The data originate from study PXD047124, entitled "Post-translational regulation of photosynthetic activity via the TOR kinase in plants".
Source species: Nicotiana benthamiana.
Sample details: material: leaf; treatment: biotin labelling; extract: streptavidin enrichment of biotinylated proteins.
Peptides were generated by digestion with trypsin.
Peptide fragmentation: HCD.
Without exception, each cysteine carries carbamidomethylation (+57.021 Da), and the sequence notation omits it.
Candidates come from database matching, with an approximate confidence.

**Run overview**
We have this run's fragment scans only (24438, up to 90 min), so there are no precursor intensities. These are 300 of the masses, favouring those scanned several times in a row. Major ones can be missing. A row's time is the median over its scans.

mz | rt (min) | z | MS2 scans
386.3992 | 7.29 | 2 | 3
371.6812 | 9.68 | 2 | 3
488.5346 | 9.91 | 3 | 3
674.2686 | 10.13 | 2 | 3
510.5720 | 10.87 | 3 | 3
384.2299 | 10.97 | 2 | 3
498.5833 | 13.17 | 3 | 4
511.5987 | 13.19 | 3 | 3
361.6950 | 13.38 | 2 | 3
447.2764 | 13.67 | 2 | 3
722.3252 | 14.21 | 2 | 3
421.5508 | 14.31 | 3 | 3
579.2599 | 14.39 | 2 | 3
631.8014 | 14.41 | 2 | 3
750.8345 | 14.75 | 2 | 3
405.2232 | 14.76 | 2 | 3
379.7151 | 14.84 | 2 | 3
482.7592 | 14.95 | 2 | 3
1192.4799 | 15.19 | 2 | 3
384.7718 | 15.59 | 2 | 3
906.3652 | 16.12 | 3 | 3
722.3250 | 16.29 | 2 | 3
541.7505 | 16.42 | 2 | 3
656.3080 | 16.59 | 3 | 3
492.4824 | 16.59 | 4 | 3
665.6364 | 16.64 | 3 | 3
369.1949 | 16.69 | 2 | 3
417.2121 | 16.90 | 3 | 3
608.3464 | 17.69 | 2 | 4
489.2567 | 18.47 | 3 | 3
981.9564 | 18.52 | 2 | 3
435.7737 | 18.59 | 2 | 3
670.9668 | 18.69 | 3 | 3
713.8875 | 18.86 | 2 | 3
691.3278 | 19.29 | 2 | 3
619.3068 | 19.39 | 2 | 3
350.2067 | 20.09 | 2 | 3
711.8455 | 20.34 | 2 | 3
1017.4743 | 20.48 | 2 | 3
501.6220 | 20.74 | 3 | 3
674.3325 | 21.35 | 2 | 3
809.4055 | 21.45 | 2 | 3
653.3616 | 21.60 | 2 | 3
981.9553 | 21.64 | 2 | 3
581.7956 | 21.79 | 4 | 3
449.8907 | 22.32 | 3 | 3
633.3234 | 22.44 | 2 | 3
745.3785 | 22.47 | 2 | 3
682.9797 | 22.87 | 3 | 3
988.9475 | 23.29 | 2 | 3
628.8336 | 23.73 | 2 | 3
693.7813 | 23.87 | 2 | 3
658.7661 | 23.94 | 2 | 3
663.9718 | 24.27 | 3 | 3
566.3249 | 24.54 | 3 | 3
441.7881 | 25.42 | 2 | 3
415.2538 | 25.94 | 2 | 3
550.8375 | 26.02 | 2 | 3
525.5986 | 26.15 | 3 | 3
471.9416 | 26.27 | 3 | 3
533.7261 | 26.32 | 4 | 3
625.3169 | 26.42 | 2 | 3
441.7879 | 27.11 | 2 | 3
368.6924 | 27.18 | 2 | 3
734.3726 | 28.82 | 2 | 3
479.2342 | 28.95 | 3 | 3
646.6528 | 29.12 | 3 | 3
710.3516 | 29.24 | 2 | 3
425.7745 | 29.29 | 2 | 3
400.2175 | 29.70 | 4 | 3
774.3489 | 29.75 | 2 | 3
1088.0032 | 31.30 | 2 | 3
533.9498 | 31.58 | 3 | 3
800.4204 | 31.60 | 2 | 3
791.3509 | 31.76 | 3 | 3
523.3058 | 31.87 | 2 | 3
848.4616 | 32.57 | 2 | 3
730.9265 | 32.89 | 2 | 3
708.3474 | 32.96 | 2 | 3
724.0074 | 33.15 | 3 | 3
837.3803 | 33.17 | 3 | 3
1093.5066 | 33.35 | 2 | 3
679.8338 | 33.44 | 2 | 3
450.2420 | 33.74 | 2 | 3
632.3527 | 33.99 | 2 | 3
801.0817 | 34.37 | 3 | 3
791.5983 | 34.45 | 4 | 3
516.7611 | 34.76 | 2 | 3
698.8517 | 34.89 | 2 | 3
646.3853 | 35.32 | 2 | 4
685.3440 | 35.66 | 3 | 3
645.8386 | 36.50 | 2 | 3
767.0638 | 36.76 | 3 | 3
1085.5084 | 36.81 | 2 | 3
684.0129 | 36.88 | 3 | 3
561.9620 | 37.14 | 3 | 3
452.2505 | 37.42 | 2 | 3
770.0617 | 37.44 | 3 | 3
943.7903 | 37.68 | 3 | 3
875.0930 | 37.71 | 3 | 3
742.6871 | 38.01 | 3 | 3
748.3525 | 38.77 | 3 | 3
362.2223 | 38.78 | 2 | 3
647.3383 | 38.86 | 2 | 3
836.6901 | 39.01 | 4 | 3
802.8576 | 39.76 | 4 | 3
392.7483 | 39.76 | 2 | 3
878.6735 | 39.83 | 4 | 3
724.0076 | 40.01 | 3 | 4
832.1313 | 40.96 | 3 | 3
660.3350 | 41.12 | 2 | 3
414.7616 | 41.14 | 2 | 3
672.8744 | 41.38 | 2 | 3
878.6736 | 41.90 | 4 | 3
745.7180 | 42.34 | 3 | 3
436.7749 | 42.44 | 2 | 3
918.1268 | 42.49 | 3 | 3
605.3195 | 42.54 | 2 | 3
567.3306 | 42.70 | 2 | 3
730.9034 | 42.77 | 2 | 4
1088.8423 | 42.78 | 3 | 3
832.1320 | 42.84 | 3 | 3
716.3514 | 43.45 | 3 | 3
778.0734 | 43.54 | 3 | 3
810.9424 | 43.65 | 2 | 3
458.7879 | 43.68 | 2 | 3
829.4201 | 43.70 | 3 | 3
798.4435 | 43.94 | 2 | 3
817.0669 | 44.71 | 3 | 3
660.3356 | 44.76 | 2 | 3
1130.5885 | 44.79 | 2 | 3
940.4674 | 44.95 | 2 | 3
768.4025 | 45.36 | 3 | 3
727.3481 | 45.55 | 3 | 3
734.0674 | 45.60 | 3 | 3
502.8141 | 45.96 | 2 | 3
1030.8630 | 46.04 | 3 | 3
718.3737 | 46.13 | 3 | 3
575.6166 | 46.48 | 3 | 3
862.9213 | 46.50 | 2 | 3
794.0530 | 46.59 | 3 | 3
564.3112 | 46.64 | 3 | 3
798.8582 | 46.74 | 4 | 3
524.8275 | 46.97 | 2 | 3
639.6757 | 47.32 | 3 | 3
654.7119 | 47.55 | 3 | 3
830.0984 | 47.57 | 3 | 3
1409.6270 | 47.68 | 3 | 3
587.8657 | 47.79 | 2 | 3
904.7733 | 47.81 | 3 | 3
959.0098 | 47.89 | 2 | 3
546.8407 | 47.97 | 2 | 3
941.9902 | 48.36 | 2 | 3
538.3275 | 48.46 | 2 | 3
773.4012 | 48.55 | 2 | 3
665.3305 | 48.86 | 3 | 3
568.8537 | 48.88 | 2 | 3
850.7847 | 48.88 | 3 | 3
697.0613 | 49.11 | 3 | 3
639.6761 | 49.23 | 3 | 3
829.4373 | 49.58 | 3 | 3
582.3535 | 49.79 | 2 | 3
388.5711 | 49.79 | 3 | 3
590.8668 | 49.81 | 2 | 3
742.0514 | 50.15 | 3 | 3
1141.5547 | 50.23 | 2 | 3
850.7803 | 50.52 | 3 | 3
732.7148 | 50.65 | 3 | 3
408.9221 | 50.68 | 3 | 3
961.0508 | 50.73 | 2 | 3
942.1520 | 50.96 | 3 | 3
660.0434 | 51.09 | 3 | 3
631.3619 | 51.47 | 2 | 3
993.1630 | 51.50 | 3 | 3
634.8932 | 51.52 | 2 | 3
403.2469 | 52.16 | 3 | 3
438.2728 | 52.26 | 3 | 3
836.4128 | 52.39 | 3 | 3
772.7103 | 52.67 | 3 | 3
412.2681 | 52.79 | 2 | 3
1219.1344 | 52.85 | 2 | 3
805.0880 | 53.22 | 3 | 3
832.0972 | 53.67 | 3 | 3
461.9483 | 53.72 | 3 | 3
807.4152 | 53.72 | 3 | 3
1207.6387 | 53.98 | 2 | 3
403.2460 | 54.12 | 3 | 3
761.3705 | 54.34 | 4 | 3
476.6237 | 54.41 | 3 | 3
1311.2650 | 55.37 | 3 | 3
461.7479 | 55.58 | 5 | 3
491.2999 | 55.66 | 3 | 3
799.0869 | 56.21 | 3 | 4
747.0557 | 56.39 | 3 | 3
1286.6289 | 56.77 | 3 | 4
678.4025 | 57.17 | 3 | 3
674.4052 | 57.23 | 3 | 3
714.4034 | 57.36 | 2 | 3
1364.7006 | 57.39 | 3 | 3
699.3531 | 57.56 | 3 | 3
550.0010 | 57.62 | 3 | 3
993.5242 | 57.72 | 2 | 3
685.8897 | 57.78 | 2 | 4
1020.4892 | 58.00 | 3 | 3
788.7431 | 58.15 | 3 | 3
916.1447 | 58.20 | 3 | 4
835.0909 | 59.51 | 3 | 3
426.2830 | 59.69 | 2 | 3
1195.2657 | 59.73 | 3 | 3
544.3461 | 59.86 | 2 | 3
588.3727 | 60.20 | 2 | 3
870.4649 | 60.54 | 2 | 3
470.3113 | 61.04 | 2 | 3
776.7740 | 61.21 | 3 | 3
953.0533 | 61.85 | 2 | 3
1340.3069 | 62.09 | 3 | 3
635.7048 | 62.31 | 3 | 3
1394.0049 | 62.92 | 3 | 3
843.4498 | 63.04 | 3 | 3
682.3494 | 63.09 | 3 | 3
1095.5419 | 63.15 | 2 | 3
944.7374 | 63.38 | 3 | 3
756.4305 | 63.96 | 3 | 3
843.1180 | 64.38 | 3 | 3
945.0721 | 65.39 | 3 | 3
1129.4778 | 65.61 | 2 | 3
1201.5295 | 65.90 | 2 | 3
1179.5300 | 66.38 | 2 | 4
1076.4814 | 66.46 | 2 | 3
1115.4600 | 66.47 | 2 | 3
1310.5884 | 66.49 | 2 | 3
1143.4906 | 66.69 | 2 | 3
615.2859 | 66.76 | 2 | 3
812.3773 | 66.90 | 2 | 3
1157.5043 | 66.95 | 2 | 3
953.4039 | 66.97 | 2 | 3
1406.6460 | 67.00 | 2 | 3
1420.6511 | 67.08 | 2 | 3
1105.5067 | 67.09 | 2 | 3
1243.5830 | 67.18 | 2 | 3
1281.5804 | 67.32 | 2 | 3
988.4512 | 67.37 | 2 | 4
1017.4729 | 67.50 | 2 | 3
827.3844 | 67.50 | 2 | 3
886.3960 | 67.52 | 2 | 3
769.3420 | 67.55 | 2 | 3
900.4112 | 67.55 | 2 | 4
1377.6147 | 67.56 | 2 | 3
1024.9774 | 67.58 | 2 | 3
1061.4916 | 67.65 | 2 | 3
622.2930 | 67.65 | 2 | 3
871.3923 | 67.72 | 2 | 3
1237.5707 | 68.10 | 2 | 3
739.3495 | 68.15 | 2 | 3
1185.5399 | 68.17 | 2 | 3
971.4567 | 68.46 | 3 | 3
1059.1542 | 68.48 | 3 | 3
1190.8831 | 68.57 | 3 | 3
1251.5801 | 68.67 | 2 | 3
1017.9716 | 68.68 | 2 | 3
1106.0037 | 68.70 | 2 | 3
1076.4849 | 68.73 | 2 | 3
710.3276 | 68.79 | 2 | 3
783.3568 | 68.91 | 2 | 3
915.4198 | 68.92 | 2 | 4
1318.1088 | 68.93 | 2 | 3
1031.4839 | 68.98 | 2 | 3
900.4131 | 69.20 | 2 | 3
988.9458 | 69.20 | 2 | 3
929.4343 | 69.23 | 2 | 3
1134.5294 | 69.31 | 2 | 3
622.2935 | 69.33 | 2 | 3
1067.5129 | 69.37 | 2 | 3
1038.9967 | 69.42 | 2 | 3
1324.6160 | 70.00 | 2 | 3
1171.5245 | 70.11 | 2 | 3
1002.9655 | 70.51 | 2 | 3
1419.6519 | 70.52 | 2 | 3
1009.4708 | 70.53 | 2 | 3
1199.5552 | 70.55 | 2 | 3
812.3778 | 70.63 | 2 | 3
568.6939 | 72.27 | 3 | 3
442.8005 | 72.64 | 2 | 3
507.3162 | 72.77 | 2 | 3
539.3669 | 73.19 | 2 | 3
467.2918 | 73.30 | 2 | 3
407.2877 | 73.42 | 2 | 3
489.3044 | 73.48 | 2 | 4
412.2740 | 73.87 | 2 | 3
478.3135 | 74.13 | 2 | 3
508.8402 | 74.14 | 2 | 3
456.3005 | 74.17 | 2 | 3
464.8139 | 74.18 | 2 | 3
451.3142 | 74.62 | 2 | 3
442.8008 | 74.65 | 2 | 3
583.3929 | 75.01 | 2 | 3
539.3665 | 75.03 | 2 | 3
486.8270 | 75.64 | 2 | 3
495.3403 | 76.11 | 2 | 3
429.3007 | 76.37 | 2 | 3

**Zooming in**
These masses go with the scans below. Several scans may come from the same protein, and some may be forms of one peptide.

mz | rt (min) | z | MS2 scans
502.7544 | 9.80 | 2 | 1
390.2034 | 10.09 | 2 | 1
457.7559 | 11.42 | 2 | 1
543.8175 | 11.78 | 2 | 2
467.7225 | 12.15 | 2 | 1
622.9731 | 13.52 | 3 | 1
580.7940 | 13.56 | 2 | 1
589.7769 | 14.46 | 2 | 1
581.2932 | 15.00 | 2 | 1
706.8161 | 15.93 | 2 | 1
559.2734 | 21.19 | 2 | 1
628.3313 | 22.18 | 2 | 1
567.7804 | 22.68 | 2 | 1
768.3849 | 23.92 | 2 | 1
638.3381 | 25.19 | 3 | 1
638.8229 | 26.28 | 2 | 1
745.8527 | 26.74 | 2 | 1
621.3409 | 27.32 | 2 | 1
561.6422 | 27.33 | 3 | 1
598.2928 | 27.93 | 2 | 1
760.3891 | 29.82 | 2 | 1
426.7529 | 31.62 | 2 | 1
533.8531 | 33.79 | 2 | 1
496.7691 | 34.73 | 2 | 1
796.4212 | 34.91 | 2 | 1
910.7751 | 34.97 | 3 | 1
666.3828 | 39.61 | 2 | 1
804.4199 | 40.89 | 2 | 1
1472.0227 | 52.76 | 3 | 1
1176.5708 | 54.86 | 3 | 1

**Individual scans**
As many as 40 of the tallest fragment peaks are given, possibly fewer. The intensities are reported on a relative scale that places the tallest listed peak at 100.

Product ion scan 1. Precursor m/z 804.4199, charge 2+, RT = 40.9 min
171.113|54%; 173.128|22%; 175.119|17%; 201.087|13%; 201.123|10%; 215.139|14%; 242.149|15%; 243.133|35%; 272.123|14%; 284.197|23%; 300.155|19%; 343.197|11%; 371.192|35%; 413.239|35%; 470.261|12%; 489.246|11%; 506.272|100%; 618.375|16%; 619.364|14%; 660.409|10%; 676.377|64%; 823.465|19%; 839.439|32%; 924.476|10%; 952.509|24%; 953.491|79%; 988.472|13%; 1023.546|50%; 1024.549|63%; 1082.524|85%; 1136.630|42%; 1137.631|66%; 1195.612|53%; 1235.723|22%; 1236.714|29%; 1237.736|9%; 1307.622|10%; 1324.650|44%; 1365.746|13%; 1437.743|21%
Call: AVIELENYGLPFSR
How sure: strong, 90%
Protein: Succinate dehydrogenase [ubiquinone] flavoprotein subunit, mitochondrial (LOC104241425, A0A1U7Y5Z6, Nicotiana sylvestris)
Annotated peaks: {"175.119": "y1", "506.272": "y4", "676.377": "y6", "839.439": "y7", "953.491": "y8", "1082.524": "y9", "1195.612": "y10", "1324.650": "y11", "1437.743": "y12", "171.113": "b2", "284.197": "b3", "413.239": "b4", "489.246": "y4-NH3", "1307.622": "y11-NH3", "215.139": "internal-IE-CO", "243.133": "internal-IE"}
Probable co-eluting peptide: VAAEVIAEYTVTALR (2+, m/z 803.45): b3 242.149, b4 371.192, b5 470.261, y7 823.465, y8 952.509, y9 1023.546, y10 1136.630

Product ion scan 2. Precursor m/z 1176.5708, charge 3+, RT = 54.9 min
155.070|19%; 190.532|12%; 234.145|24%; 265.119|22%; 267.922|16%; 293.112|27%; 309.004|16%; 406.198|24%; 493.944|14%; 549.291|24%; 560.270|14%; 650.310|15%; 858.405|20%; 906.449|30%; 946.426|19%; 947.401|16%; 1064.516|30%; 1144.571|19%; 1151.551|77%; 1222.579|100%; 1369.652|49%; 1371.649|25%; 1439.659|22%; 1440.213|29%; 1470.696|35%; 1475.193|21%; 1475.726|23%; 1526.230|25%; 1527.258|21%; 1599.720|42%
Call: EYLATAAENSPEPVKDIVETFASSADELSDISK selected as M+1
How sure: moderate, 65%
Other contenders: EYLATAAEN[Deamidated]SPEPVKDIVETFASSADELSDISK (very weak, 20%)
The 1 Da shift has two readings: isotope or deamidation.
Protein: Uncharacterized protein LOC104211126 isoform X1 (LOC104211126, A0A1U7V9D9, Nicotiana sylvestris)
Annotated peaks (top candidate): {"234.145": "y2", "549.291": "y5", "906.449": "y8", "1064.516": "y10", "1151.551": "y11", "1222.579": "y12", "1369.652": "y13", "1470.696": "y14", "1599.720": "y15", "1475.193": "y28 2+", "293.112": "b2", "406.198": "b3", "858.405": "b16 2+", "560.270": "b5-H2O", "946.426": "b9-NH3", "1144.571": "b21-NH3 2+", "265.119": "a2"}

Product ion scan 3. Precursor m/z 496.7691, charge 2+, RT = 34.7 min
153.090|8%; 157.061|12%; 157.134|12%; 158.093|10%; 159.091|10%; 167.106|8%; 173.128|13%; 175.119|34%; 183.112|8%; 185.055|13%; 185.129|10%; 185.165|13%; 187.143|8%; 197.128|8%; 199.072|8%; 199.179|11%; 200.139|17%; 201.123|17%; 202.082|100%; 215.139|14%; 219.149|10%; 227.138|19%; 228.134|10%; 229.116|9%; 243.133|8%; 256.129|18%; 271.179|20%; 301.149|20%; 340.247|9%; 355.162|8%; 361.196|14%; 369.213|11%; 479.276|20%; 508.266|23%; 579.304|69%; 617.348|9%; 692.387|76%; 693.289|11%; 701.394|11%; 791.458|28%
Call: SNVLAFWR
How sure: very strong, 99%
Protein: glycine--tRNA ligase (LOC104240647, A0A1U7XSA6, Nicotiana sylvestris)
Annotated peaks: {"175.119": "y1", "361.196": "y2", "508.266": "y3", "579.304": "y4", "692.387": "y5", "791.458": "y6", "202.082": "b2", "301.149": "b3", "158.093": "y1-NH3", "185.055": "b2-NH3", "157.134": "internal-LA-CO", "185.129": "internal-LA", "159.091": "W immonium"}

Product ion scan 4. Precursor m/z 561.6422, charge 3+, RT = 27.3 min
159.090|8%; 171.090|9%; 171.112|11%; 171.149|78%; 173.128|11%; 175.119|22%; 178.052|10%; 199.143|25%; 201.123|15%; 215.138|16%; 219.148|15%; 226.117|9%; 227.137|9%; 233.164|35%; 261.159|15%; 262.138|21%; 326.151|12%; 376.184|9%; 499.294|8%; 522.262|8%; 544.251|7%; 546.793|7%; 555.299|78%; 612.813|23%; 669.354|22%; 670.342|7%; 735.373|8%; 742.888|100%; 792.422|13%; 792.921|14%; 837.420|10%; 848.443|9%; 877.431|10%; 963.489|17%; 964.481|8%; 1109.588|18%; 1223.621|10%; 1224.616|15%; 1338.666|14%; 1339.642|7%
Call: VVFLDPERPSPALDK
How sure: strong, 90%
Protein: Vesicle-associated protein 4-1-like (LOC104217252, A0A1U7VLA9, Nicotiana sylvestris)
Annotated peaks: {"262.138": "y2", "1109.588": "y10", "555.299": "y10 2+", "1224.616": "y11", "612.813": "y11 2+", "669.354": "y12 2+", "742.888": "y13 2+", "792.422": "y14 2+", "199.143": "b2", "171.149": "a2", "233.164": "internal-FL-CO", "261.159": "internal-FL", "376.184": "internal-FLD", "792.921": "y14 2+ isotope"}

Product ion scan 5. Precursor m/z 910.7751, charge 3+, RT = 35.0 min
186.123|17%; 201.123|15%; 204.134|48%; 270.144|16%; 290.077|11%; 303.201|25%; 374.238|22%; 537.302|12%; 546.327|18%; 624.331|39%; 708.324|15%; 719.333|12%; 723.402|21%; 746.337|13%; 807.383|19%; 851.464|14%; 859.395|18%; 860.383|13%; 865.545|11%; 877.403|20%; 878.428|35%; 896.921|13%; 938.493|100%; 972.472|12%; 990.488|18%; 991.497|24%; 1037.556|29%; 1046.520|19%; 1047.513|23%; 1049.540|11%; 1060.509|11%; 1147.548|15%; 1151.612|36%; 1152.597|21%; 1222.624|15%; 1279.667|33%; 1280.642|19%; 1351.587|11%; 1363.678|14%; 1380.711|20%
Call: ISSVNAM[Oxidation]SALCEATGANVSQVSYAVGK
How sure: very strong, 99%
Protein: UDP-glucose 6-dehydrogenase (LOC104210395, A0A1U7V771, Nicotiana sylvestris)
Annotated peaks: {"204.134": "y2", "303.201": "y3", "374.238": "y4", "537.302": "y5", "624.331": "y6", "723.402": "y7", "851.464": "y8", "938.493": "y9", "1037.556": "y10", "1151.612": "y11", "1222.624": "y12", "1279.667": "y13", "1380.711": "y14", "201.123": "b2", "719.333": "b7", "877.403": "b9", "990.488": "b10", "186.123": "y2-H2O", "1363.678": "y14-NH3", "270.144": "b3-H2O", "859.395": "b9-H2O", "860.383": "b9-NH3", "972.472": "b10-H2O", "290.077": "internal-CE"}

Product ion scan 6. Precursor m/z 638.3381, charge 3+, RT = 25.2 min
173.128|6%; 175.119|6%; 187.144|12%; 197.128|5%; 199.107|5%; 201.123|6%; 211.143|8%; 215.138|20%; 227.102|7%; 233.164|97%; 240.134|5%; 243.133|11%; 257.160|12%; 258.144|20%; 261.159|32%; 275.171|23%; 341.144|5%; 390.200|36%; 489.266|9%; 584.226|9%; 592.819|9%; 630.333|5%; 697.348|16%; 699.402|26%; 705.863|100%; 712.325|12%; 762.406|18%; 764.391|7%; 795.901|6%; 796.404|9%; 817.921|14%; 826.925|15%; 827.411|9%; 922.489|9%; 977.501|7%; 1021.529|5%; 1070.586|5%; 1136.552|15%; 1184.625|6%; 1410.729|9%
Call: FIELPENNEKPIVDQK
How sure: very strong, 99%
Protein: Vesicle-associated protein 4-1-like (LOC104217252, A0A1U7VLA9, Nicotiana sylvestris)
Annotated peaks: {"275.171": "y2", "489.266": "y4", "699.402": "y6", "1070.586": "y9", "1184.625": "y10", "592.819": "y10 2+", "1410.729": "y12", "705.863": "y12 2+", "826.925": "y14 2+", "261.159": "b2", "390.200": "b3", "762.406": "b13 2+", "257.160": "y2-H2O", "258.144": "y2-NH3", "697.348": "y12-NH3 2+", "817.921": "y14-H2O 2+", "233.164": "a2", "199.107": "internal-PE-CO", "211.143": "internal-LP", "215.138": "internal-IE-CO", "227.102": "internal-PE", "243.133": "internal-IE", "341.144": "internal-PEN", "584.226": "internal-PENNE", "712.325": "internal-PENNEK"}

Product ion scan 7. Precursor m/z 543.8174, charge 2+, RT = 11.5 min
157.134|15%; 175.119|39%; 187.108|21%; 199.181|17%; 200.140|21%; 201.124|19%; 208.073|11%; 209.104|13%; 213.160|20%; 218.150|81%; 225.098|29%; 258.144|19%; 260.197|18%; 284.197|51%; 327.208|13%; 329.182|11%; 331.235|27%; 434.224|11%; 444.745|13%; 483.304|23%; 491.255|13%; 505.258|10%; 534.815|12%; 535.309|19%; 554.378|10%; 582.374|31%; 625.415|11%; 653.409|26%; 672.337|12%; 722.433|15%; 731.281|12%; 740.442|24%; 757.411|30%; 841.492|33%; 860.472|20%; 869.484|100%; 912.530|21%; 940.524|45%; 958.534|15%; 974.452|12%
Call: RGGVIVASEAK
How sure: very strong, 99%
Protein: DNA-damage-repair/toleration protein DRT111, chloroplastic (LOC104245365, A0A1U7YBD3, Nicotiana sylvestris)
Annotated peaks: {"218.150": "y2", "434.224": "y4", "505.258": "y5", "483.304": "b5", "582.374": "b6", "653.409": "b7", "327.208": "b7 2+", "740.442": "b8", "869.484": "b9", "940.524": "b10", "200.140": "y2-H2O", "201.124": "y2-NH3", "329.182": "y3-H2O", "722.433": "b8-H2O", "554.378": "a6", "625.415": "a7", "841.492": "a9", "912.530": "a10", "534.815": "prec-H2O 2+", "535.309": "prec-NH3 2+", "213.160": "internal-VI", "258.144": "internal-VAS", "284.197": "internal-IVA"}

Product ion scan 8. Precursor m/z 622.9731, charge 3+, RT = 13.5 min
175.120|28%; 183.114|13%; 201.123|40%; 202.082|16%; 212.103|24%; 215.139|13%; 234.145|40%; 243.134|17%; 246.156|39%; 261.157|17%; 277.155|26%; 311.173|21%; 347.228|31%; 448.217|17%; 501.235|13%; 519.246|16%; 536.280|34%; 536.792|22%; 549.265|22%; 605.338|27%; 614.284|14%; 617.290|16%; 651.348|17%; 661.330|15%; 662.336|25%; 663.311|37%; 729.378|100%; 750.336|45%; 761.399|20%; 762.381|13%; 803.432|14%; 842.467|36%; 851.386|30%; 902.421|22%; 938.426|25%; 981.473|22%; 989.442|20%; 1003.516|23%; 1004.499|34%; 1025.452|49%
Call: KDTSSPLISSTSNTSDAR
How sure: very strong, 99%
Protein: Protein CHUP1, chloroplastic (LOC104213916, A0A1U7VIU9, Nicotiana sylvestris)
Annotated peaks: {"175.120": "y1", "246.156": "y2", "448.217": "y4", "549.265": "y5", "663.311": "y6", "750.336": "y7", "851.386": "y8", "938.426": "y9", "1025.452": "y10", "519.246": "b5", "729.378": "b7", "842.467": "b8", "501.235": "b5-H2O", "617.290": "prec-NH3 3+", "183.114": "internal-IS-H2O", "201.123": "internal-IS", "202.082": "internal-SN"}

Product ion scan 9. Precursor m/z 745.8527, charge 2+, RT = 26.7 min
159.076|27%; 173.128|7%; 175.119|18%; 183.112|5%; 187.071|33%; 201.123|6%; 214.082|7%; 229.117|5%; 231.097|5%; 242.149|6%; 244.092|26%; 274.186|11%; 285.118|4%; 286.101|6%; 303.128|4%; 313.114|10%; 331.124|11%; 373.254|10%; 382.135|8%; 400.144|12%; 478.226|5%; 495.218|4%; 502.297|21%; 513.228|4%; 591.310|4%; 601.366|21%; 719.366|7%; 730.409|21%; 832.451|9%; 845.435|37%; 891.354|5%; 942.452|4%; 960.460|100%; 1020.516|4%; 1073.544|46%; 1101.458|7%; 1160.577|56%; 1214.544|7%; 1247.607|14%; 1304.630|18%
Call: DAGSSLDDEVEVVR
How sure: very strong, 99%
Protein: Coiled-coil domain-containing protein 18 isoform X1 (LOC107782684, A0A1S3Z4F9, Nicotiana tabacum)
Annotated peaks: {"175.119": "y1", "274.186": "y2", "373.254": "y3", "502.297": "y4", "601.366": "y5", "730.409": "y6", "845.435": "y7", "960.460": "y8", "1073.544": "y9", "1160.577": "y10", "1247.607": "y11", "1304.630": "y12", "187.071": "b2", "244.092": "b3", "331.124": "b4", "942.452": "y8-H2O", "313.114": "b4-H2O", "400.144": "b5-H2O", "513.228": "b6-H2O", "159.076": "a2", "303.128": "a4", "173.128": "internal-SL-CO", "183.112": "internal-SL-H2O", "201.123": "internal-SL", "229.117": "internal-LD"}

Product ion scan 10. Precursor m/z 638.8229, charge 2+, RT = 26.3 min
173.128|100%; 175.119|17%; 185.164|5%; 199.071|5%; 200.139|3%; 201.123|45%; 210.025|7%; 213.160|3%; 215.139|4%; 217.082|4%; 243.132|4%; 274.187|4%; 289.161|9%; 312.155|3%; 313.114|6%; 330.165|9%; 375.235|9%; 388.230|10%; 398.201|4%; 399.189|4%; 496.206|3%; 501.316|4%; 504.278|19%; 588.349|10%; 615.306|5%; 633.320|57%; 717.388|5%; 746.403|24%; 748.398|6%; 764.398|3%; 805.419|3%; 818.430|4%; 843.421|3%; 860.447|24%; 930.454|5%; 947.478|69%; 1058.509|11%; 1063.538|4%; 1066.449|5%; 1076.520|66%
Call: SLESNIEETVR
How sure: very strong, 99%
Protein: Coiled-coil domain-containing protein 18 isoform X1 (LOC107782684, A0A1S3Z4F9, Nicotiana tabacum)
Annotated peaks: {"175.119": "y1", "274.187": "y2", "375.235": "y3", "504.278": "y4", "633.320": "y5", "746.403": "y6", "860.447": "y7", "947.478": "y8", "1076.520": "y9", "201.123": "b2", "330.165": "b3", "615.306": "y5-H2O", "843.421": "y7-NH3", "930.454": "y8-NH3", "1058.509": "y9-H2O", "312.155": "b3-H2O", "399.189": "b4-H2O", "173.128": "a2", "199.071": "internal-ES-H2O", "215.139": "internal-LE-CO", "217.082": "internal-ES", "243.132": "internal-LE"}

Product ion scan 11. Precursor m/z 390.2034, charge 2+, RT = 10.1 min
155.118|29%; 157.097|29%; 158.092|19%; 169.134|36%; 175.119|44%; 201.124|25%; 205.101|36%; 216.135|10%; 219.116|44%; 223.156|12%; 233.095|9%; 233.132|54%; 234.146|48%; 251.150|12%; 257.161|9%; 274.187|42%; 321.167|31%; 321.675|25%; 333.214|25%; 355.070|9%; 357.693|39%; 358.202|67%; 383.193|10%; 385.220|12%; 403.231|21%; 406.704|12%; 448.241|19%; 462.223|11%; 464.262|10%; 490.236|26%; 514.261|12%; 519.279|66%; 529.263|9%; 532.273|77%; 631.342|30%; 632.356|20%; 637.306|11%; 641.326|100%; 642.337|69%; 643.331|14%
Call: M[Oxidation]IADVSK
How sure: very strong, 99%
Protein: UDP-glucose 6-dehydrogenase (LOC104210395, A0A1U7V771, Nicotiana sylvestris)
Annotated peaks: {"234.146": "y2", "333.214": "y3", "448.241": "y4", "519.279": "y5", "632.356": "y6", "216.135": "y2-H2O", "383.193": "b4-CH4SO", "233.132": "a2", "358.202": "prec-CH4SO 2+"}

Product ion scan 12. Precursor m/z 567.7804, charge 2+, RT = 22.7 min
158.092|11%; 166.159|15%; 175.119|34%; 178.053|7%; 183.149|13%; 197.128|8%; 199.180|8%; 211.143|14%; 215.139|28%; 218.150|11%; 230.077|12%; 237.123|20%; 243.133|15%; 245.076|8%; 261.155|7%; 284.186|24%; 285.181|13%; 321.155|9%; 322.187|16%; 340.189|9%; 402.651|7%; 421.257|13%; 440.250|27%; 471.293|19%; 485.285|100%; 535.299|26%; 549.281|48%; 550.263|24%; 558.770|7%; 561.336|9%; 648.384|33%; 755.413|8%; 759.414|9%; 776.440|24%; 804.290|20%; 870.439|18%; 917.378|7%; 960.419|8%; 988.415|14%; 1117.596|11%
Call: GGDEQLNVFR
How sure: very strong, 99%
Protein: glycine--tRNA ligase (LOC104240647, A0A1U7XSA6, Nicotiana sylvestris)
Annotated peaks: {"175.119": "y1", "322.187": "y2", "421.257": "y3", "535.299": "y4", "648.384": "y5", "776.440": "y6", "230.077": "b3", "158.092": "y1-NH3", "759.414": "y6-NH3", "558.770": "prec-H2O 2+"}

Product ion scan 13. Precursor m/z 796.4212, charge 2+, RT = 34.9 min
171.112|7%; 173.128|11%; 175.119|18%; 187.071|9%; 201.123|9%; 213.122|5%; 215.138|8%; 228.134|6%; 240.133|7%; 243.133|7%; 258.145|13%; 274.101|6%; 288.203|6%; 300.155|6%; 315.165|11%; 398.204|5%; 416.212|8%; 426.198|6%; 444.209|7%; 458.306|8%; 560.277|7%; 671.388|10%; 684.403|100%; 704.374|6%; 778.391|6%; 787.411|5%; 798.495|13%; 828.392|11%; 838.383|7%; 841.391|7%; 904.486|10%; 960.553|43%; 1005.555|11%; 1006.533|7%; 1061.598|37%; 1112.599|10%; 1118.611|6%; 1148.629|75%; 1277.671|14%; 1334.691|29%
Call: SGLGESTYLPEAVLR
How sure: very strong, 99%
Protein: 3-ketoacyl-CoA synthase (LOC104247527, A0A1U7YSS7, Nicotiana sylvestris)
Annotated peaks: {"175.119": "y1", "288.203": "y2", "458.306": "y4", "684.403": "y6", "960.553": "y8", "1061.598": "y9", "1148.629": "y10", "1277.671": "y11", "1334.691": "y12", "258.145": "b3", "315.165": "b4", "444.209": "b5", "240.133": "b3-H2O", "426.198": "b5-H2O", "416.212": "a5", "787.411": "prec-H2O 2+", "171.112": "internal-GL", "187.071": "internal-GE", "228.134": "internal-GLG", "274.101": "internal-GES", "300.155": "internal-LGE"}

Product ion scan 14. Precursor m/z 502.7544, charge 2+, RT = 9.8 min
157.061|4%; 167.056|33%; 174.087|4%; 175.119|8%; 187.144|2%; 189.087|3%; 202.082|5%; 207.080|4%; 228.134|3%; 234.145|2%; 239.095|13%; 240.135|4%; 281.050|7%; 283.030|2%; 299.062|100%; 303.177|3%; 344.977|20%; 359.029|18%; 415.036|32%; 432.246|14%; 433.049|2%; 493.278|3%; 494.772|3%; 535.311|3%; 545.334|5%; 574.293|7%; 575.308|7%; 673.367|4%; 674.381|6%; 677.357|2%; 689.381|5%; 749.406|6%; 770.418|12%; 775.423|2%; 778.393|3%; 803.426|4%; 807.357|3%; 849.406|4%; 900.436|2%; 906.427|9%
Call: NSNGSLPTSK
How sure: strong, 90%
Protein: Succinate dehydrogenase [ubiquinone] flavoprotein subunit, mitochondrial (LOC104241425, A0A1U7Y5Z6, Nicotiana sylvestris)
Annotated peaks: {"234.145": "y2", "432.246": "y4", "545.334": "y5", "689.381": "y7", "803.426": "y8", "202.082": "b2", "174.087": "a2"}

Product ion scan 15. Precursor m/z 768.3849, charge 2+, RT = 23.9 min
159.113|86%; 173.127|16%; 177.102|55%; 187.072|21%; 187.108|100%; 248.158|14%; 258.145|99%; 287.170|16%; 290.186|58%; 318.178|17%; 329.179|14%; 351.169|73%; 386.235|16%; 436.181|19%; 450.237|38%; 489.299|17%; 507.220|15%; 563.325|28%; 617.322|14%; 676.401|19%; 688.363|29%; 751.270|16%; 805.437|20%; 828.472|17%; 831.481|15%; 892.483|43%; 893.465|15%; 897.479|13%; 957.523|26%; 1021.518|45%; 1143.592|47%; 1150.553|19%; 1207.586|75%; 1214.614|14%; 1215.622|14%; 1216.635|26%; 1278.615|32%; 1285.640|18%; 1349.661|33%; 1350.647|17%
Call: SVAAGEESELLVGM[Oxidation]K
How sure: very strong, 99%
Protein: Translocon-associated protein subunit alpha (LOC104211815, A0A1U7UYK3, Nicotiana sylvestris)
Annotated peaks: {"351.169": "y3", "450.237": "y4", "563.325": "y5", "676.401": "y6", "805.437": "y7", "892.483": "y8", "1021.518": "y9", "1150.553": "y10", "1207.586": "y11", "1278.615": "y12", "1349.661": "y13", "187.108": "b2", "258.145": "b3", "329.179": "b4", "287.170": "y3-CH4SO", "957.523": "y9-CH4SO", "1143.592": "y11-CH4SO", "159.113": "a2", "187.072": "internal-GE"}

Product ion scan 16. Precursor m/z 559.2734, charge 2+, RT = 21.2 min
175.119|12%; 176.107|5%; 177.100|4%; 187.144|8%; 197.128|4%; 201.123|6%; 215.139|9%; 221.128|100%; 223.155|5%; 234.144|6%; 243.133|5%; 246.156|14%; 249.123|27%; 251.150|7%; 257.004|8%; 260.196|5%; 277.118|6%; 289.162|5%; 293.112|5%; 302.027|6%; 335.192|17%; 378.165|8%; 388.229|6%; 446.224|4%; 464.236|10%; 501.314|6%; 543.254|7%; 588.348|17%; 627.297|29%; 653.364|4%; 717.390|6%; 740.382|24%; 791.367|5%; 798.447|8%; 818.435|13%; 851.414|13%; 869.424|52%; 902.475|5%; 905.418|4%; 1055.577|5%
Call: TFEIYETSK
How sure: very strong, 99%
Protein: Coiled-coil domain-containing protein 18 isoform X1 (LOC107782684, A0A1S3Z4F9, Nicotiana tabacum)
Annotated peaks: {"234.144": "y2", "335.192": "y3", "464.236": "y4", "627.297": "y5", "740.382": "y6", "869.424": "y7", "249.123": "b2", "378.165": "b3", "446.224": "y4-H2O", "851.414": "y7-H2O", "221.128": "a2", "215.139": "internal-EI-CO", "243.133": "internal-EI", "277.118": "internal-FE", "293.112": "internal-YE"}

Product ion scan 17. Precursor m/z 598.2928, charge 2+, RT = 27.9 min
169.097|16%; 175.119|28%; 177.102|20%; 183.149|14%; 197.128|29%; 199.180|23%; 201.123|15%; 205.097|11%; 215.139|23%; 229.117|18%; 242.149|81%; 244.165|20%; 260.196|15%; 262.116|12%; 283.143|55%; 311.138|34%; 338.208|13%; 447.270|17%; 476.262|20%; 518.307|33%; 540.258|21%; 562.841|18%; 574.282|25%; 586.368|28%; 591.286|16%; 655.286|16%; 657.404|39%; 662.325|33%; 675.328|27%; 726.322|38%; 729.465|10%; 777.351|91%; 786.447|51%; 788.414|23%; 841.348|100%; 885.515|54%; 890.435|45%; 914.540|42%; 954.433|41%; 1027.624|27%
Call: GALLDADFAM[Oxidation]R
How sure: very strong, 99%
Protein: peptidylprolyl isomerase (LOC104211985, A0A1U7V3B8, Nicotiana sylvestris)
Annotated peaks: {"175.119": "y1", "540.258": "y4", "655.286": "y5", "726.322": "y6", "841.348": "y7", "954.433": "y8", "242.149": "b3", "476.262": "y4-CH4SO", "591.286": "y5-CH4SO", "662.325": "y6-CH4SO", "777.351": "y7-CH4SO", "890.435": "y8-CH4SO"}

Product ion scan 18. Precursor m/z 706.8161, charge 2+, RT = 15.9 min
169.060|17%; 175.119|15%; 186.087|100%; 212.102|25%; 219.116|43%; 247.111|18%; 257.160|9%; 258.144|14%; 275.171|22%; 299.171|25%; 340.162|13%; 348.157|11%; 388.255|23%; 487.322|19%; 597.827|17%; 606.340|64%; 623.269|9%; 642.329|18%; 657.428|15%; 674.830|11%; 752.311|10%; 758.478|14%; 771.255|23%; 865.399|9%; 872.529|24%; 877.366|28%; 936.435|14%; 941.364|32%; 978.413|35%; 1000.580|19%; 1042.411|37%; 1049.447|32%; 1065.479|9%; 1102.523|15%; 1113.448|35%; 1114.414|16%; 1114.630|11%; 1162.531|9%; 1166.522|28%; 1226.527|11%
Call: M[Oxidation]VTEALEAM[Oxidation]EEK
How sure: very strong, 99%
Protein: glycine--tRNA ligase (LOC104240647, A0A1U7XSA6, Nicotiana sylvestris)
Annotated peaks: {"623.269": "y5", "752.311": "y6", "865.399": "y7", "936.435": "y8", "1065.479": "y9", "1166.522": "y10", "247.111": "b2", "348.157": "b3", "258.144": "y2-H2O", "1102.523": "y10-CH4SO", "219.116": "a2"}
Probable co-eluting peptide: SDPNQNTGIVIQK (2+, m/z 707.37): y2 275.171, y3 388.255, y4 487.322, y6 657.428, y7 758.478, y9 1000.580

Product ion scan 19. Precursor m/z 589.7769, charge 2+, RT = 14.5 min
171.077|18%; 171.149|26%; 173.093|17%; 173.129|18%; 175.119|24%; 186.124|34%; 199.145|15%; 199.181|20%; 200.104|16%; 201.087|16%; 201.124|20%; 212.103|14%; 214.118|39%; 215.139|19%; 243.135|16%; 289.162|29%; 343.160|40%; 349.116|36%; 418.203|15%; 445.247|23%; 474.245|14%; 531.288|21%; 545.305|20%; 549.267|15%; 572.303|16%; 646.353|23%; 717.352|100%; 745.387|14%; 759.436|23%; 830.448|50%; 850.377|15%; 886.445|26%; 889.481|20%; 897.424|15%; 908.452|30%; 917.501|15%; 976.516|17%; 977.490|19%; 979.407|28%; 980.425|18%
Call: SNM[Oxidation]IGEIENR
How sure: very strong, 99%
Protein: Protein CHUP1, chloroplastic (LOC104213916, A0A1U7VIU9, Nicotiana sylvestris)
Annotated peaks: {"175.119": "y1", "289.162": "y2", "418.203": "y3", "531.288": "y4", "717.352": "y6", "830.448": "y7", "349.116": "b3"}

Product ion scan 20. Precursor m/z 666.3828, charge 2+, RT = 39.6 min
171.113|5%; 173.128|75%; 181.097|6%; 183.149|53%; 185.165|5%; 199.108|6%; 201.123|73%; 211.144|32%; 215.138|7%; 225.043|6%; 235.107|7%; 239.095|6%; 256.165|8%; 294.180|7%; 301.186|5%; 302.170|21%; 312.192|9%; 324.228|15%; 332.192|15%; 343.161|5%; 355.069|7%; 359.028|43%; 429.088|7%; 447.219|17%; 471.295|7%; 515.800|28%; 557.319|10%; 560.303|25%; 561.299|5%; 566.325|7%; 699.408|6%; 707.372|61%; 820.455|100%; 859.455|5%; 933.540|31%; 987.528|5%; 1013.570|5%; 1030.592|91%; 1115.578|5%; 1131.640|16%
Call: SLTPILFLDNAK
How sure: very strong, 99%
Protein: Equilibrative nucleotide transporter 1-like (LOC104230447, A0A1U7X521, Nicotiana sylvestris)
Annotated peaks: {"332.192": "y3", "447.219": "y4", "560.303": "y5", "707.372": "y6", "820.455": "y7", "933.540": "y8", "1030.592": "y9", "515.800": "y9 2+", "1131.640": "y10", "566.325": "y10 2+", "201.123": "b2", "302.170": "b3", "1013.570": "y9-NH3", "557.319": "y10-H2O 2+", "173.128": "a2", "171.113": "internal-TP-CO", "181.097": "internal-TP-H2O", "183.149": "internal-PI-CO", "199.108": "internal-TP", "211.144": "internal-PI", "215.138": "internal-LT", "294.180": "internal-LTP-H2O", "312.192": "internal-LTP", "324.228": "internal-PIL", "343.161": "internal-LDN", "471.295": "internal-PILF", "699.408": "internal-PILFLD"}

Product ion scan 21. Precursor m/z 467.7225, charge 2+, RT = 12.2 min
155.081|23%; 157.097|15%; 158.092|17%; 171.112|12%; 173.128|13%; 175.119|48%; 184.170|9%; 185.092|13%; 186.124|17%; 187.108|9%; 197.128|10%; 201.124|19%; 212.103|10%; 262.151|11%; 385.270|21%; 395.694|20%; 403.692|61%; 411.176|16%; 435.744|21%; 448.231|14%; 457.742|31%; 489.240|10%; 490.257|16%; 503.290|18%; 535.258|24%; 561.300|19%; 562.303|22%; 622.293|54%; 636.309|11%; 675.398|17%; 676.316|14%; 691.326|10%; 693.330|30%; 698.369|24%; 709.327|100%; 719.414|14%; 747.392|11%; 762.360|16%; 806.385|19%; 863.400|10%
Call: AGPSSSWSR
How sure: very strong, 99%
Protein: V-type proton ATPase subunit c''1 (LOC104245157, A0A1U7Y4J1, Nicotiana sylvestris)
Annotated peaks: {"175.119": "y1", "262.151": "y2", "448.231": "y3", "535.258": "y4", "622.293": "y5", "709.327": "y6", "806.385": "y7", "403.692": "y7 2+", "863.400": "y8", "158.092": "y1-NH3", "155.081": "internal-GP", "157.097": "internal-PS-CO", "185.092": "internal-PS"}

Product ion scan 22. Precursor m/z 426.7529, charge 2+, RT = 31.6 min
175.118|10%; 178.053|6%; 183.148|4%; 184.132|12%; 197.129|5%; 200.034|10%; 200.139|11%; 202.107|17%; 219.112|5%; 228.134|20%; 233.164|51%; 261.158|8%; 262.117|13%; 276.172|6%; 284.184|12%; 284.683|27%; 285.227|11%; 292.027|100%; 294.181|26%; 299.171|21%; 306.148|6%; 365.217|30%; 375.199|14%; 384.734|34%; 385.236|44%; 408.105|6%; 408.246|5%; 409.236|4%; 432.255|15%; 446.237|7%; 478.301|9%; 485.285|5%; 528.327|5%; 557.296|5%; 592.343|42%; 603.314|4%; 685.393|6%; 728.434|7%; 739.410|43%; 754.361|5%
Call: LFNIAFK
How sure: very strong, 99%
Protein: Long chain acyl-CoA synthetase 8-like (LOC104246178, A0A1U7YAV0, Nicotiana sylvestris)
Annotated peaks: {"294.181": "y2", "365.217": "y3", "478.301": "y4", "592.343": "y5", "739.410": "y6", "261.158": "b2", "375.199": "b3", "276.172": "y2-H2O", "233.164": "a2", "299.171": "internal-NIA", "446.237": "internal-FNIA"}

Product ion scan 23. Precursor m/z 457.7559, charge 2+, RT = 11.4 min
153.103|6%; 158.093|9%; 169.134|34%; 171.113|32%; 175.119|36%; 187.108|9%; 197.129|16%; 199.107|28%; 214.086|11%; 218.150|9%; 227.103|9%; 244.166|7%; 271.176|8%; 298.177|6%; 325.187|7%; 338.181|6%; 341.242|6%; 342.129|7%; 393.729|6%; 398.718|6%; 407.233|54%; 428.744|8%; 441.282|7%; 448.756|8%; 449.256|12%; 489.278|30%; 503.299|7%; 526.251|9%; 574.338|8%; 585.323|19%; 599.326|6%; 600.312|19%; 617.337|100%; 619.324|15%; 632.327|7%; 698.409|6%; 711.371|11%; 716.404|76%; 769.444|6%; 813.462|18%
Call: TPVQNSLR
How sure: very strong, 99%
Protein: Stromal 70 kDa heat shock-related protein, chloroplastic (LOC104225008, A0A1U7W8V2, Nicotiana sylvestris)
Annotated peaks: {"175.119": "y1", "489.278": "y4", "617.337": "y5", "716.404": "y6", "813.462": "y7", "407.233": "y7 2+", "199.107": "b2", "298.177": "b3", "158.093": "y1-NH3", "271.176": "y2-NH3", "599.326": "y5-H2O", "600.312": "y5-NH3", "398.718": "y7-NH3 2+", "171.113": "a2", "448.756": "prec-H2O 2+", "169.134": "internal-PV-CO", "197.129": "internal-PV", "325.187": "internal-PVQ"}

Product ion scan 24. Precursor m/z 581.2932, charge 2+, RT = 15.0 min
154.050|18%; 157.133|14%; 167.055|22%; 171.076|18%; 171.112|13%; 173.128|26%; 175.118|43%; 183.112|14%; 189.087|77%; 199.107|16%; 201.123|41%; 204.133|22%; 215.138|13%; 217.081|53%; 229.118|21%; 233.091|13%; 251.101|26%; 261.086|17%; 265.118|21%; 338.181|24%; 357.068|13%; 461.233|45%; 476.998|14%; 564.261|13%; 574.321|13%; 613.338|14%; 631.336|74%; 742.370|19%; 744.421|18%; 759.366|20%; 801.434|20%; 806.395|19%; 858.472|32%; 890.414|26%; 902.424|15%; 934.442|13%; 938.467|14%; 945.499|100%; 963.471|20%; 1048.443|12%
Call: SESGGLGLGAEGK
How sure: very strong, 99%
Protein: DNA-damage-repair/toleration protein DRT111, chloroplastic (LOC104245365, A0A1U7YBD3, Nicotiana sylvestris)
Annotated peaks: {"204.133": "y2", "461.233": "y5", "574.321": "y6", "631.336": "y7", "744.421": "y8", "801.434": "y9", "858.472": "y10", "945.499": "y11", "217.081": "b2", "613.338": "y7-H2O", "189.087": "a2", "171.112": "internal-GL"}

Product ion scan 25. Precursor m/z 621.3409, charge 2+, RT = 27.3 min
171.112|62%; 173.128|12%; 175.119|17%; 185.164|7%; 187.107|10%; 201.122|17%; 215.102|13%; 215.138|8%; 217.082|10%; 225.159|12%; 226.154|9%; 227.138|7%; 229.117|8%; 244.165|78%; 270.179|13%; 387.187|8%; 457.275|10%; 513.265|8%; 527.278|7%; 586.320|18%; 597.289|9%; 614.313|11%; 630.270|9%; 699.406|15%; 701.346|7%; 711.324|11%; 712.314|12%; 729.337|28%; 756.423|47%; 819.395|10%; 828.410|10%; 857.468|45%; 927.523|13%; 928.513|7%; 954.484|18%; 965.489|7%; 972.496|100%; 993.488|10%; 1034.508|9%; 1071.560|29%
Call: GLVDTGLENVPK
How sure: very strong, 99%
Protein: feruloyl-CoA 6-hydroxylase (LOC104215879, A0A1U7VGU0, Nicotiana sylvestris)
Annotated peaks: {"244.165": "y2", "457.275": "y4", "586.320": "y5", "699.406": "y6", "756.423": "y7", "857.468": "y8", "972.496": "y9", "1071.560": "y10", "171.112": "b2", "270.179": "b3", "226.154": "y2-H2O", "227.138": "y2-NH3", "954.484": "y9-H2O", "527.278": "y10-H2O 2+", "187.107": "internal-VD-CO", "215.102": "internal-VD", "217.082": "internal-DT", "387.187": "internal-DTGL"}

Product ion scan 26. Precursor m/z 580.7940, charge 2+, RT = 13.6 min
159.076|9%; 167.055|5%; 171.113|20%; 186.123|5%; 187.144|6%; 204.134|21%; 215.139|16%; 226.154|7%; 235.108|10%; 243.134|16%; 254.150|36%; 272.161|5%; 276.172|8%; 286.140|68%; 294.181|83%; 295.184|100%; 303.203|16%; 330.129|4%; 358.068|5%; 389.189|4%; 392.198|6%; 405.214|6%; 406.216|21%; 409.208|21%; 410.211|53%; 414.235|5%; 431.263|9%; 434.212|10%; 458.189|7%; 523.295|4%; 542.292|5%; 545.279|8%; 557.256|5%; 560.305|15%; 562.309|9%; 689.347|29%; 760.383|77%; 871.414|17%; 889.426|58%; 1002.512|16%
Call: no reliable match

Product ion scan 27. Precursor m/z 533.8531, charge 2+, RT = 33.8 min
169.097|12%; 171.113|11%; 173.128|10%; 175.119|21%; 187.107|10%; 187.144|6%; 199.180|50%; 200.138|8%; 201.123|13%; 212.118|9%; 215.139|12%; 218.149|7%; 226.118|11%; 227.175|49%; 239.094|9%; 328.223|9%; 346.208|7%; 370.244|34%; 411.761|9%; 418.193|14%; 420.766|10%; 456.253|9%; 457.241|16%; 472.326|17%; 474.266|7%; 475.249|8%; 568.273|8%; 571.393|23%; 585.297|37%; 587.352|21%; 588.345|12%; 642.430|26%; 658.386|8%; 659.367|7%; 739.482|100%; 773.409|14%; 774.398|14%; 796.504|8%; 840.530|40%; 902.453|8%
Call: LLTPAVLIAR
How sure: very strong, 99%
Protein: Protein VACUOLELESS1 (LOC104237844, A0A1U7XTY9, Nicotiana sylvestris)
Annotated peaks: {"175.119": "y1", "472.326": "y4", "571.393": "y5", "642.430": "y6", "739.482": "y7", "370.244": "y7 2+", "840.530": "y8", "420.766": "y8 2+", "227.175": "b2", "328.223": "b3", "411.761": "y8-H2O 2+", "199.180": "a2", "169.097": "internal-PA", "171.113": "internal-AV", "187.144": "internal-LT-CO", "215.139": "internal-LT"}

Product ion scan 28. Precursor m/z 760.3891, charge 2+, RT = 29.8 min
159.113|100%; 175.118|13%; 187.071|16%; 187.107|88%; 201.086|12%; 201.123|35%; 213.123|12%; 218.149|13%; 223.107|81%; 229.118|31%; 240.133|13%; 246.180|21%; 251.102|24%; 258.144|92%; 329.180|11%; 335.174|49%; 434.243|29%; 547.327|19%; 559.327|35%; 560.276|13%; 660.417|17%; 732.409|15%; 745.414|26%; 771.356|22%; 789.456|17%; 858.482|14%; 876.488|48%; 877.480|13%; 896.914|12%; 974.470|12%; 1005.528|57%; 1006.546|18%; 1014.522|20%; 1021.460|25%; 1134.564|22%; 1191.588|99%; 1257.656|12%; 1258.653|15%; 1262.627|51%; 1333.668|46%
Compared with scan 15, the neutral mass is about 15.99 Da lighter. Recurring here: that scan's b2, b3 and b4. Shifted by that mass: that scan's y3 to 335.174, y4 to 434.243, y5 to 547.327, y6 to 660.417, y7 to 789.456.
Call: SVAAGEESELLVGMK
How sure: very strong, 99%
Protein: Translocon-associated protein subunit alpha (LOC104211815, A0A1U7UYK3, Nicotiana sylvestris)
Annotated peaks: {"335.174": "y3", "434.243": "y4", "547.327": "y5", "660.417": "y6", "789.456": "y7", "876.488": "y8", "1005.528": "y9", "1134.564": "y10", "1191.588": "y11", "1262.627": "y12", "1333.668": "y13", "187.107": "b2", "258.144": "b3", "329.180": "b4", "858.482": "y8-H2O", "240.133": "b3-H2O", "159.113": "a2", "187.071": "internal-GE"}

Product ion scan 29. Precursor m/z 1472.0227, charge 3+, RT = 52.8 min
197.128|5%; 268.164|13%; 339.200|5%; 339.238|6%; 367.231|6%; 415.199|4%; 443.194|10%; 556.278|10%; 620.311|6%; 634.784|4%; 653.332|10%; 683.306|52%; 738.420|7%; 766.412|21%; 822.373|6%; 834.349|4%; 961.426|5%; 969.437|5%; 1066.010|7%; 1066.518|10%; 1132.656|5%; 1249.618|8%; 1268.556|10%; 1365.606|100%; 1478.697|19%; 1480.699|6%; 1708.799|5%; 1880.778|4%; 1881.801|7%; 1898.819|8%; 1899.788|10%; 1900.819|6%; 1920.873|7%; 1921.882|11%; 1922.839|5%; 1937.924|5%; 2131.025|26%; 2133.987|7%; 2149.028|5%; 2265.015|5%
Call: NLQLTDWHMEPSRMTLYRFGNTSSSSLWYELAYSEAK selected as M+2
How sure: very weak, 20%
Other contenders: NLQLTDWHMEPSRMTLYRFGN[Deamidated]TSSSSLWYELAYSEAK selected as M+1 (very weak, 15%)
The 1 Da shift has two readings: isotope or deamidation.
Protein: 3-ketoacyl-CoA synthase (LOC104247527, A0A1U7YSS7, Nicotiana sylvestris), if the peptide is right
Annotated peaks (top candidate): {"1480.699": "y25 2+", "1921.882": "y32 2+", "1268.556": "b10", "634.784": "b10 2+", "1365.606": "b11", "683.306": "b11 2+"}

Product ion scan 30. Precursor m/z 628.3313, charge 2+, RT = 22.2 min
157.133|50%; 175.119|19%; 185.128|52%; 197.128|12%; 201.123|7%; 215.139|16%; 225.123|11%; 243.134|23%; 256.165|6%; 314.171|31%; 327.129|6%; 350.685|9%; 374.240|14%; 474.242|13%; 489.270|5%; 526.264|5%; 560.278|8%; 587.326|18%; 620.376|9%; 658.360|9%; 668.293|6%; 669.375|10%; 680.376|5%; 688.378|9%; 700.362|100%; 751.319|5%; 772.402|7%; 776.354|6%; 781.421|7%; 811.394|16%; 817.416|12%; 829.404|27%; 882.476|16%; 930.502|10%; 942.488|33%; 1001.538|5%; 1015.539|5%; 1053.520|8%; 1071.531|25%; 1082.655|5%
Call: ALELEPNDGGIK
How sure: very strong, 99%
Protein: peptidylprolyl isomerase (LOC104211985, A0A1U7V3B8, Nicotiana sylvestris)
Annotated peaks: {"374.240": "y4", "489.270": "y5", "700.362": "y7", "350.685": "y7 2+", "829.404": "y8", "942.488": "y9", "1071.531": "y10", "185.128": "b2", "314.171": "b3", "811.394": "y8-H2O", "1053.520": "y10-H2O", "157.133": "a2", "215.139": "internal-LE-CO", "225.123": "internal-LE-H2O", "243.134": "internal-LE", "327.129": "internal-PND"}
Probable co-eluting peptide: LAAALETAVGQGR (2+, m/z 628.85): y1 175.119, b3 256.165, y6 587.326, y7 688.378, y8 817.416, y9 930.502, y10 1001.538

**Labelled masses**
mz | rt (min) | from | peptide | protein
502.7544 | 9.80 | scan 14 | NSNGSLPTSK | Succinate dehydrogenase [ubiquinone] flavoprotein subunit, mitochondrial (A0A1U7Y5Z6)
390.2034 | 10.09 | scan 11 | M[Oxidation]IADVSK | UDP-glucose 6-dehydrogenase (A0A1U7V771)
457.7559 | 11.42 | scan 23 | TPVQNSLR | Stromal 70 kDa heat shock-related protein, chloroplastic (A0A1U7W8V2)
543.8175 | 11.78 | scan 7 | RGGVIVASEAK | DNA-damage-repair/toleration protein DRT111, chloroplastic (A0A1U7YBD3)
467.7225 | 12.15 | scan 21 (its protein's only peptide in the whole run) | AGPSSSWSR | V-type proton ATPase subunit c''1 (A0A1U7Y4J1) (rests on one peptide)
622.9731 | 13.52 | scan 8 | KDTSSPLISSTSNTSDAR | Protein CHUP1, chloroplastic (A0A1U7VIU9)
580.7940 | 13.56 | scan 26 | unlabelled | -
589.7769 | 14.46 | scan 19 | SNM[Oxidation]IGEIENR | Protein CHUP1, chloroplastic (A0A1U7VIU9)
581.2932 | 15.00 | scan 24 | SESGGLGLGAEGK | DNA-damage-repair/toleration protein DRT111, chloroplastic (A0A1U7YBD3)
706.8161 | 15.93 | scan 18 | M[Oxidation]VTEALEAM[Oxidation]EEK | glycine--tRNA ligase (A0A1U7XSA6)
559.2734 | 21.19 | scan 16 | TFEIYETSK | Coiled-coil domain-containing protein 18 isoform X1 (A0A1S3Z4F9)
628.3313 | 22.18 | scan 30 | ALELEPNDGGIK | peptidylprolyl isomerase (A0A1U7V3B8)
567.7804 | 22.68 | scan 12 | GGDEQLNVFR | glycine--tRNA ligase (A0A1U7XSA6)
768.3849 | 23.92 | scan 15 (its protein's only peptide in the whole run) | SVAAGEESELLVGM[Oxidation]K | Translocon-associated protein subunit alpha (A0A1U7UYK3) (rests on one peptide)
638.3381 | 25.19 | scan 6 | FIELPENNEKPIVDQK | Vesicle-associated protein 4-1-like (A0A1U7VLA9)
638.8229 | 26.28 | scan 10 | SLESNIEETVR | Coiled-coil domain-containing protein 18 isoform X1 (A0A1S3Z4F9)
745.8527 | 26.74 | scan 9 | DAGSSLDDEVEVVR | Coiled-coil domain-containing protein 18 isoform X1 (A0A1S3Z4F9)
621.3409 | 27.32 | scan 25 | GLVDTGLENVPK | feruloyl-CoA 6-hydroxylase (A0A1U7VGU0)
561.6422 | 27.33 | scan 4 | VVFLDPERPSPALDK | Vesicle-associated protein 4-1-like (A0A1U7VLA9)
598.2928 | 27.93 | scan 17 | GALLDADFAM[Oxidation]R | peptidylprolyl isomerase (A0A1U7V3B8)
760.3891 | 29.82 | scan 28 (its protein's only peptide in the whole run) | SVAAGEESELLVGMK | Translocon-associated protein subunit alpha (A0A1U7UYK3) (rests on one peptide)
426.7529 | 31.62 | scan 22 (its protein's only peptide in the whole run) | LFNIAFK | Long chain acyl-CoA synthetase 8-like (A0A1U7YAV0) (rests on one peptide)
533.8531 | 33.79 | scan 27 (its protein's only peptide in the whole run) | LLTPAVLIAR | Protein VACUOLELESS1 (A0A1U7XTY9) (rests on one peptide)
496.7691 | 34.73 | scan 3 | SNVLAFWR | glycine--tRNA ligase (A0A1U7XSA6)
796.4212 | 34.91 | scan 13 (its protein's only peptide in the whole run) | SGLGESTYLPEAVLR | 3-ketoacyl-CoA synthase (A0A1U7YSS7) (rests on one peptide)
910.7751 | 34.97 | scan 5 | ISSVNAM[Oxidation]SALCEATGANVSQVSYAVGK | UDP-glucose 6-dehydrogenase (A0A1U7V771)
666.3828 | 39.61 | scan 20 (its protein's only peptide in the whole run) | SLTPILFLDNAK | Equilibrative nucleotide transporter 1-like (A0A1U7X521) (rests on one peptide)
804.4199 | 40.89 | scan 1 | AVIELENYGLPFSR | Succinate dehydrogenase [ubiquinone] flavoprotein subunit, mitochondrial (A0A1U7Y5Z6)
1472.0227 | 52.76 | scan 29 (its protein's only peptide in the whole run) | NLQLTDWHMEPSRMTLYRFGNTSSSSLWYELAYSEAK selected as M+2 (only a guess) | 3-ketoacyl-CoA synthase (A0A1U7YSS7), if the peptide is right (rests on one peptide)
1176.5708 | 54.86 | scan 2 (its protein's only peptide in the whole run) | EYLATAAENSPEPVKDIVETFASSADELSDISK selected as M+1 (uncertain) | Uncharacterized protein LOC104211126 isoform X1 (A0A1U7V9D9) (rests on one peptide)

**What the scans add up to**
- Scans 1 and 14: 2 peptides of Succinate dehydrogenase [ubiquinone] flavoprotein subunit, mitochondrial (LOC104241425, A0A1U7Y5Z6, Nicotiana sylvestris). These scans cover residues 133-146 and 487-496 of its 630 residues.
- Scans 3, 12 and 18: 3 peptides of glycine--tRNA ligase (LOC104240647, A0A1U7XSA6, Nicotiana sylvestris). These scans cover residues 154-161, 510-521 and 598-607 of its 728 residues.
- Scans 4 and 6: 2 peptides of Vesicle-associated protein 4-1-like (LOC104217252, A0A1U7VLA9, Nicotiana sylvestris). These scans cover residues 101-116 and 154-168 of its 223 residues.
- Scans 5 and 11: 2 peptides of UDP-glucose 6-dehydrogenase (LOC104210395, A0A1U7V771, Nicotiana sylvestris). These scans cover residues 112-118 and 227-253 of its 480 residues.
- Scans 7 and 24: 2 peptides of DNA-damage-repair/toleration protein DRT111, chloroplastic (LOC104245365, A0A1U7YBD3, Nicotiana sylvestris). These scans cover residues 200-212 and 250-260 of its 388 residues.
- Scans 8 and 19: 2 peptides of Protein CHUP1, chloroplastic (LOC104213916, A0A1U7VIU9, Nicotiana sylvestris). These scans cover residues 734-761 of its 989 residues.
- Scans 9, 10 and 16: 3 peptides of Coiled-coil domain-containing protein 18 isoform X1 (LOC107782684, A0A1S3Z4F9, Nicotiana tabacum). These scans cover residues 25-38, 57-67 and 293-301 of its 446 residues.
- Scans 17 and 30: 2 peptides of peptidylprolyl isomerase (LOC104211985, A0A1U7V3B8, Nicotiana sylvestris). These scans cover residues 282-292 and 324-335 of its 362 residues.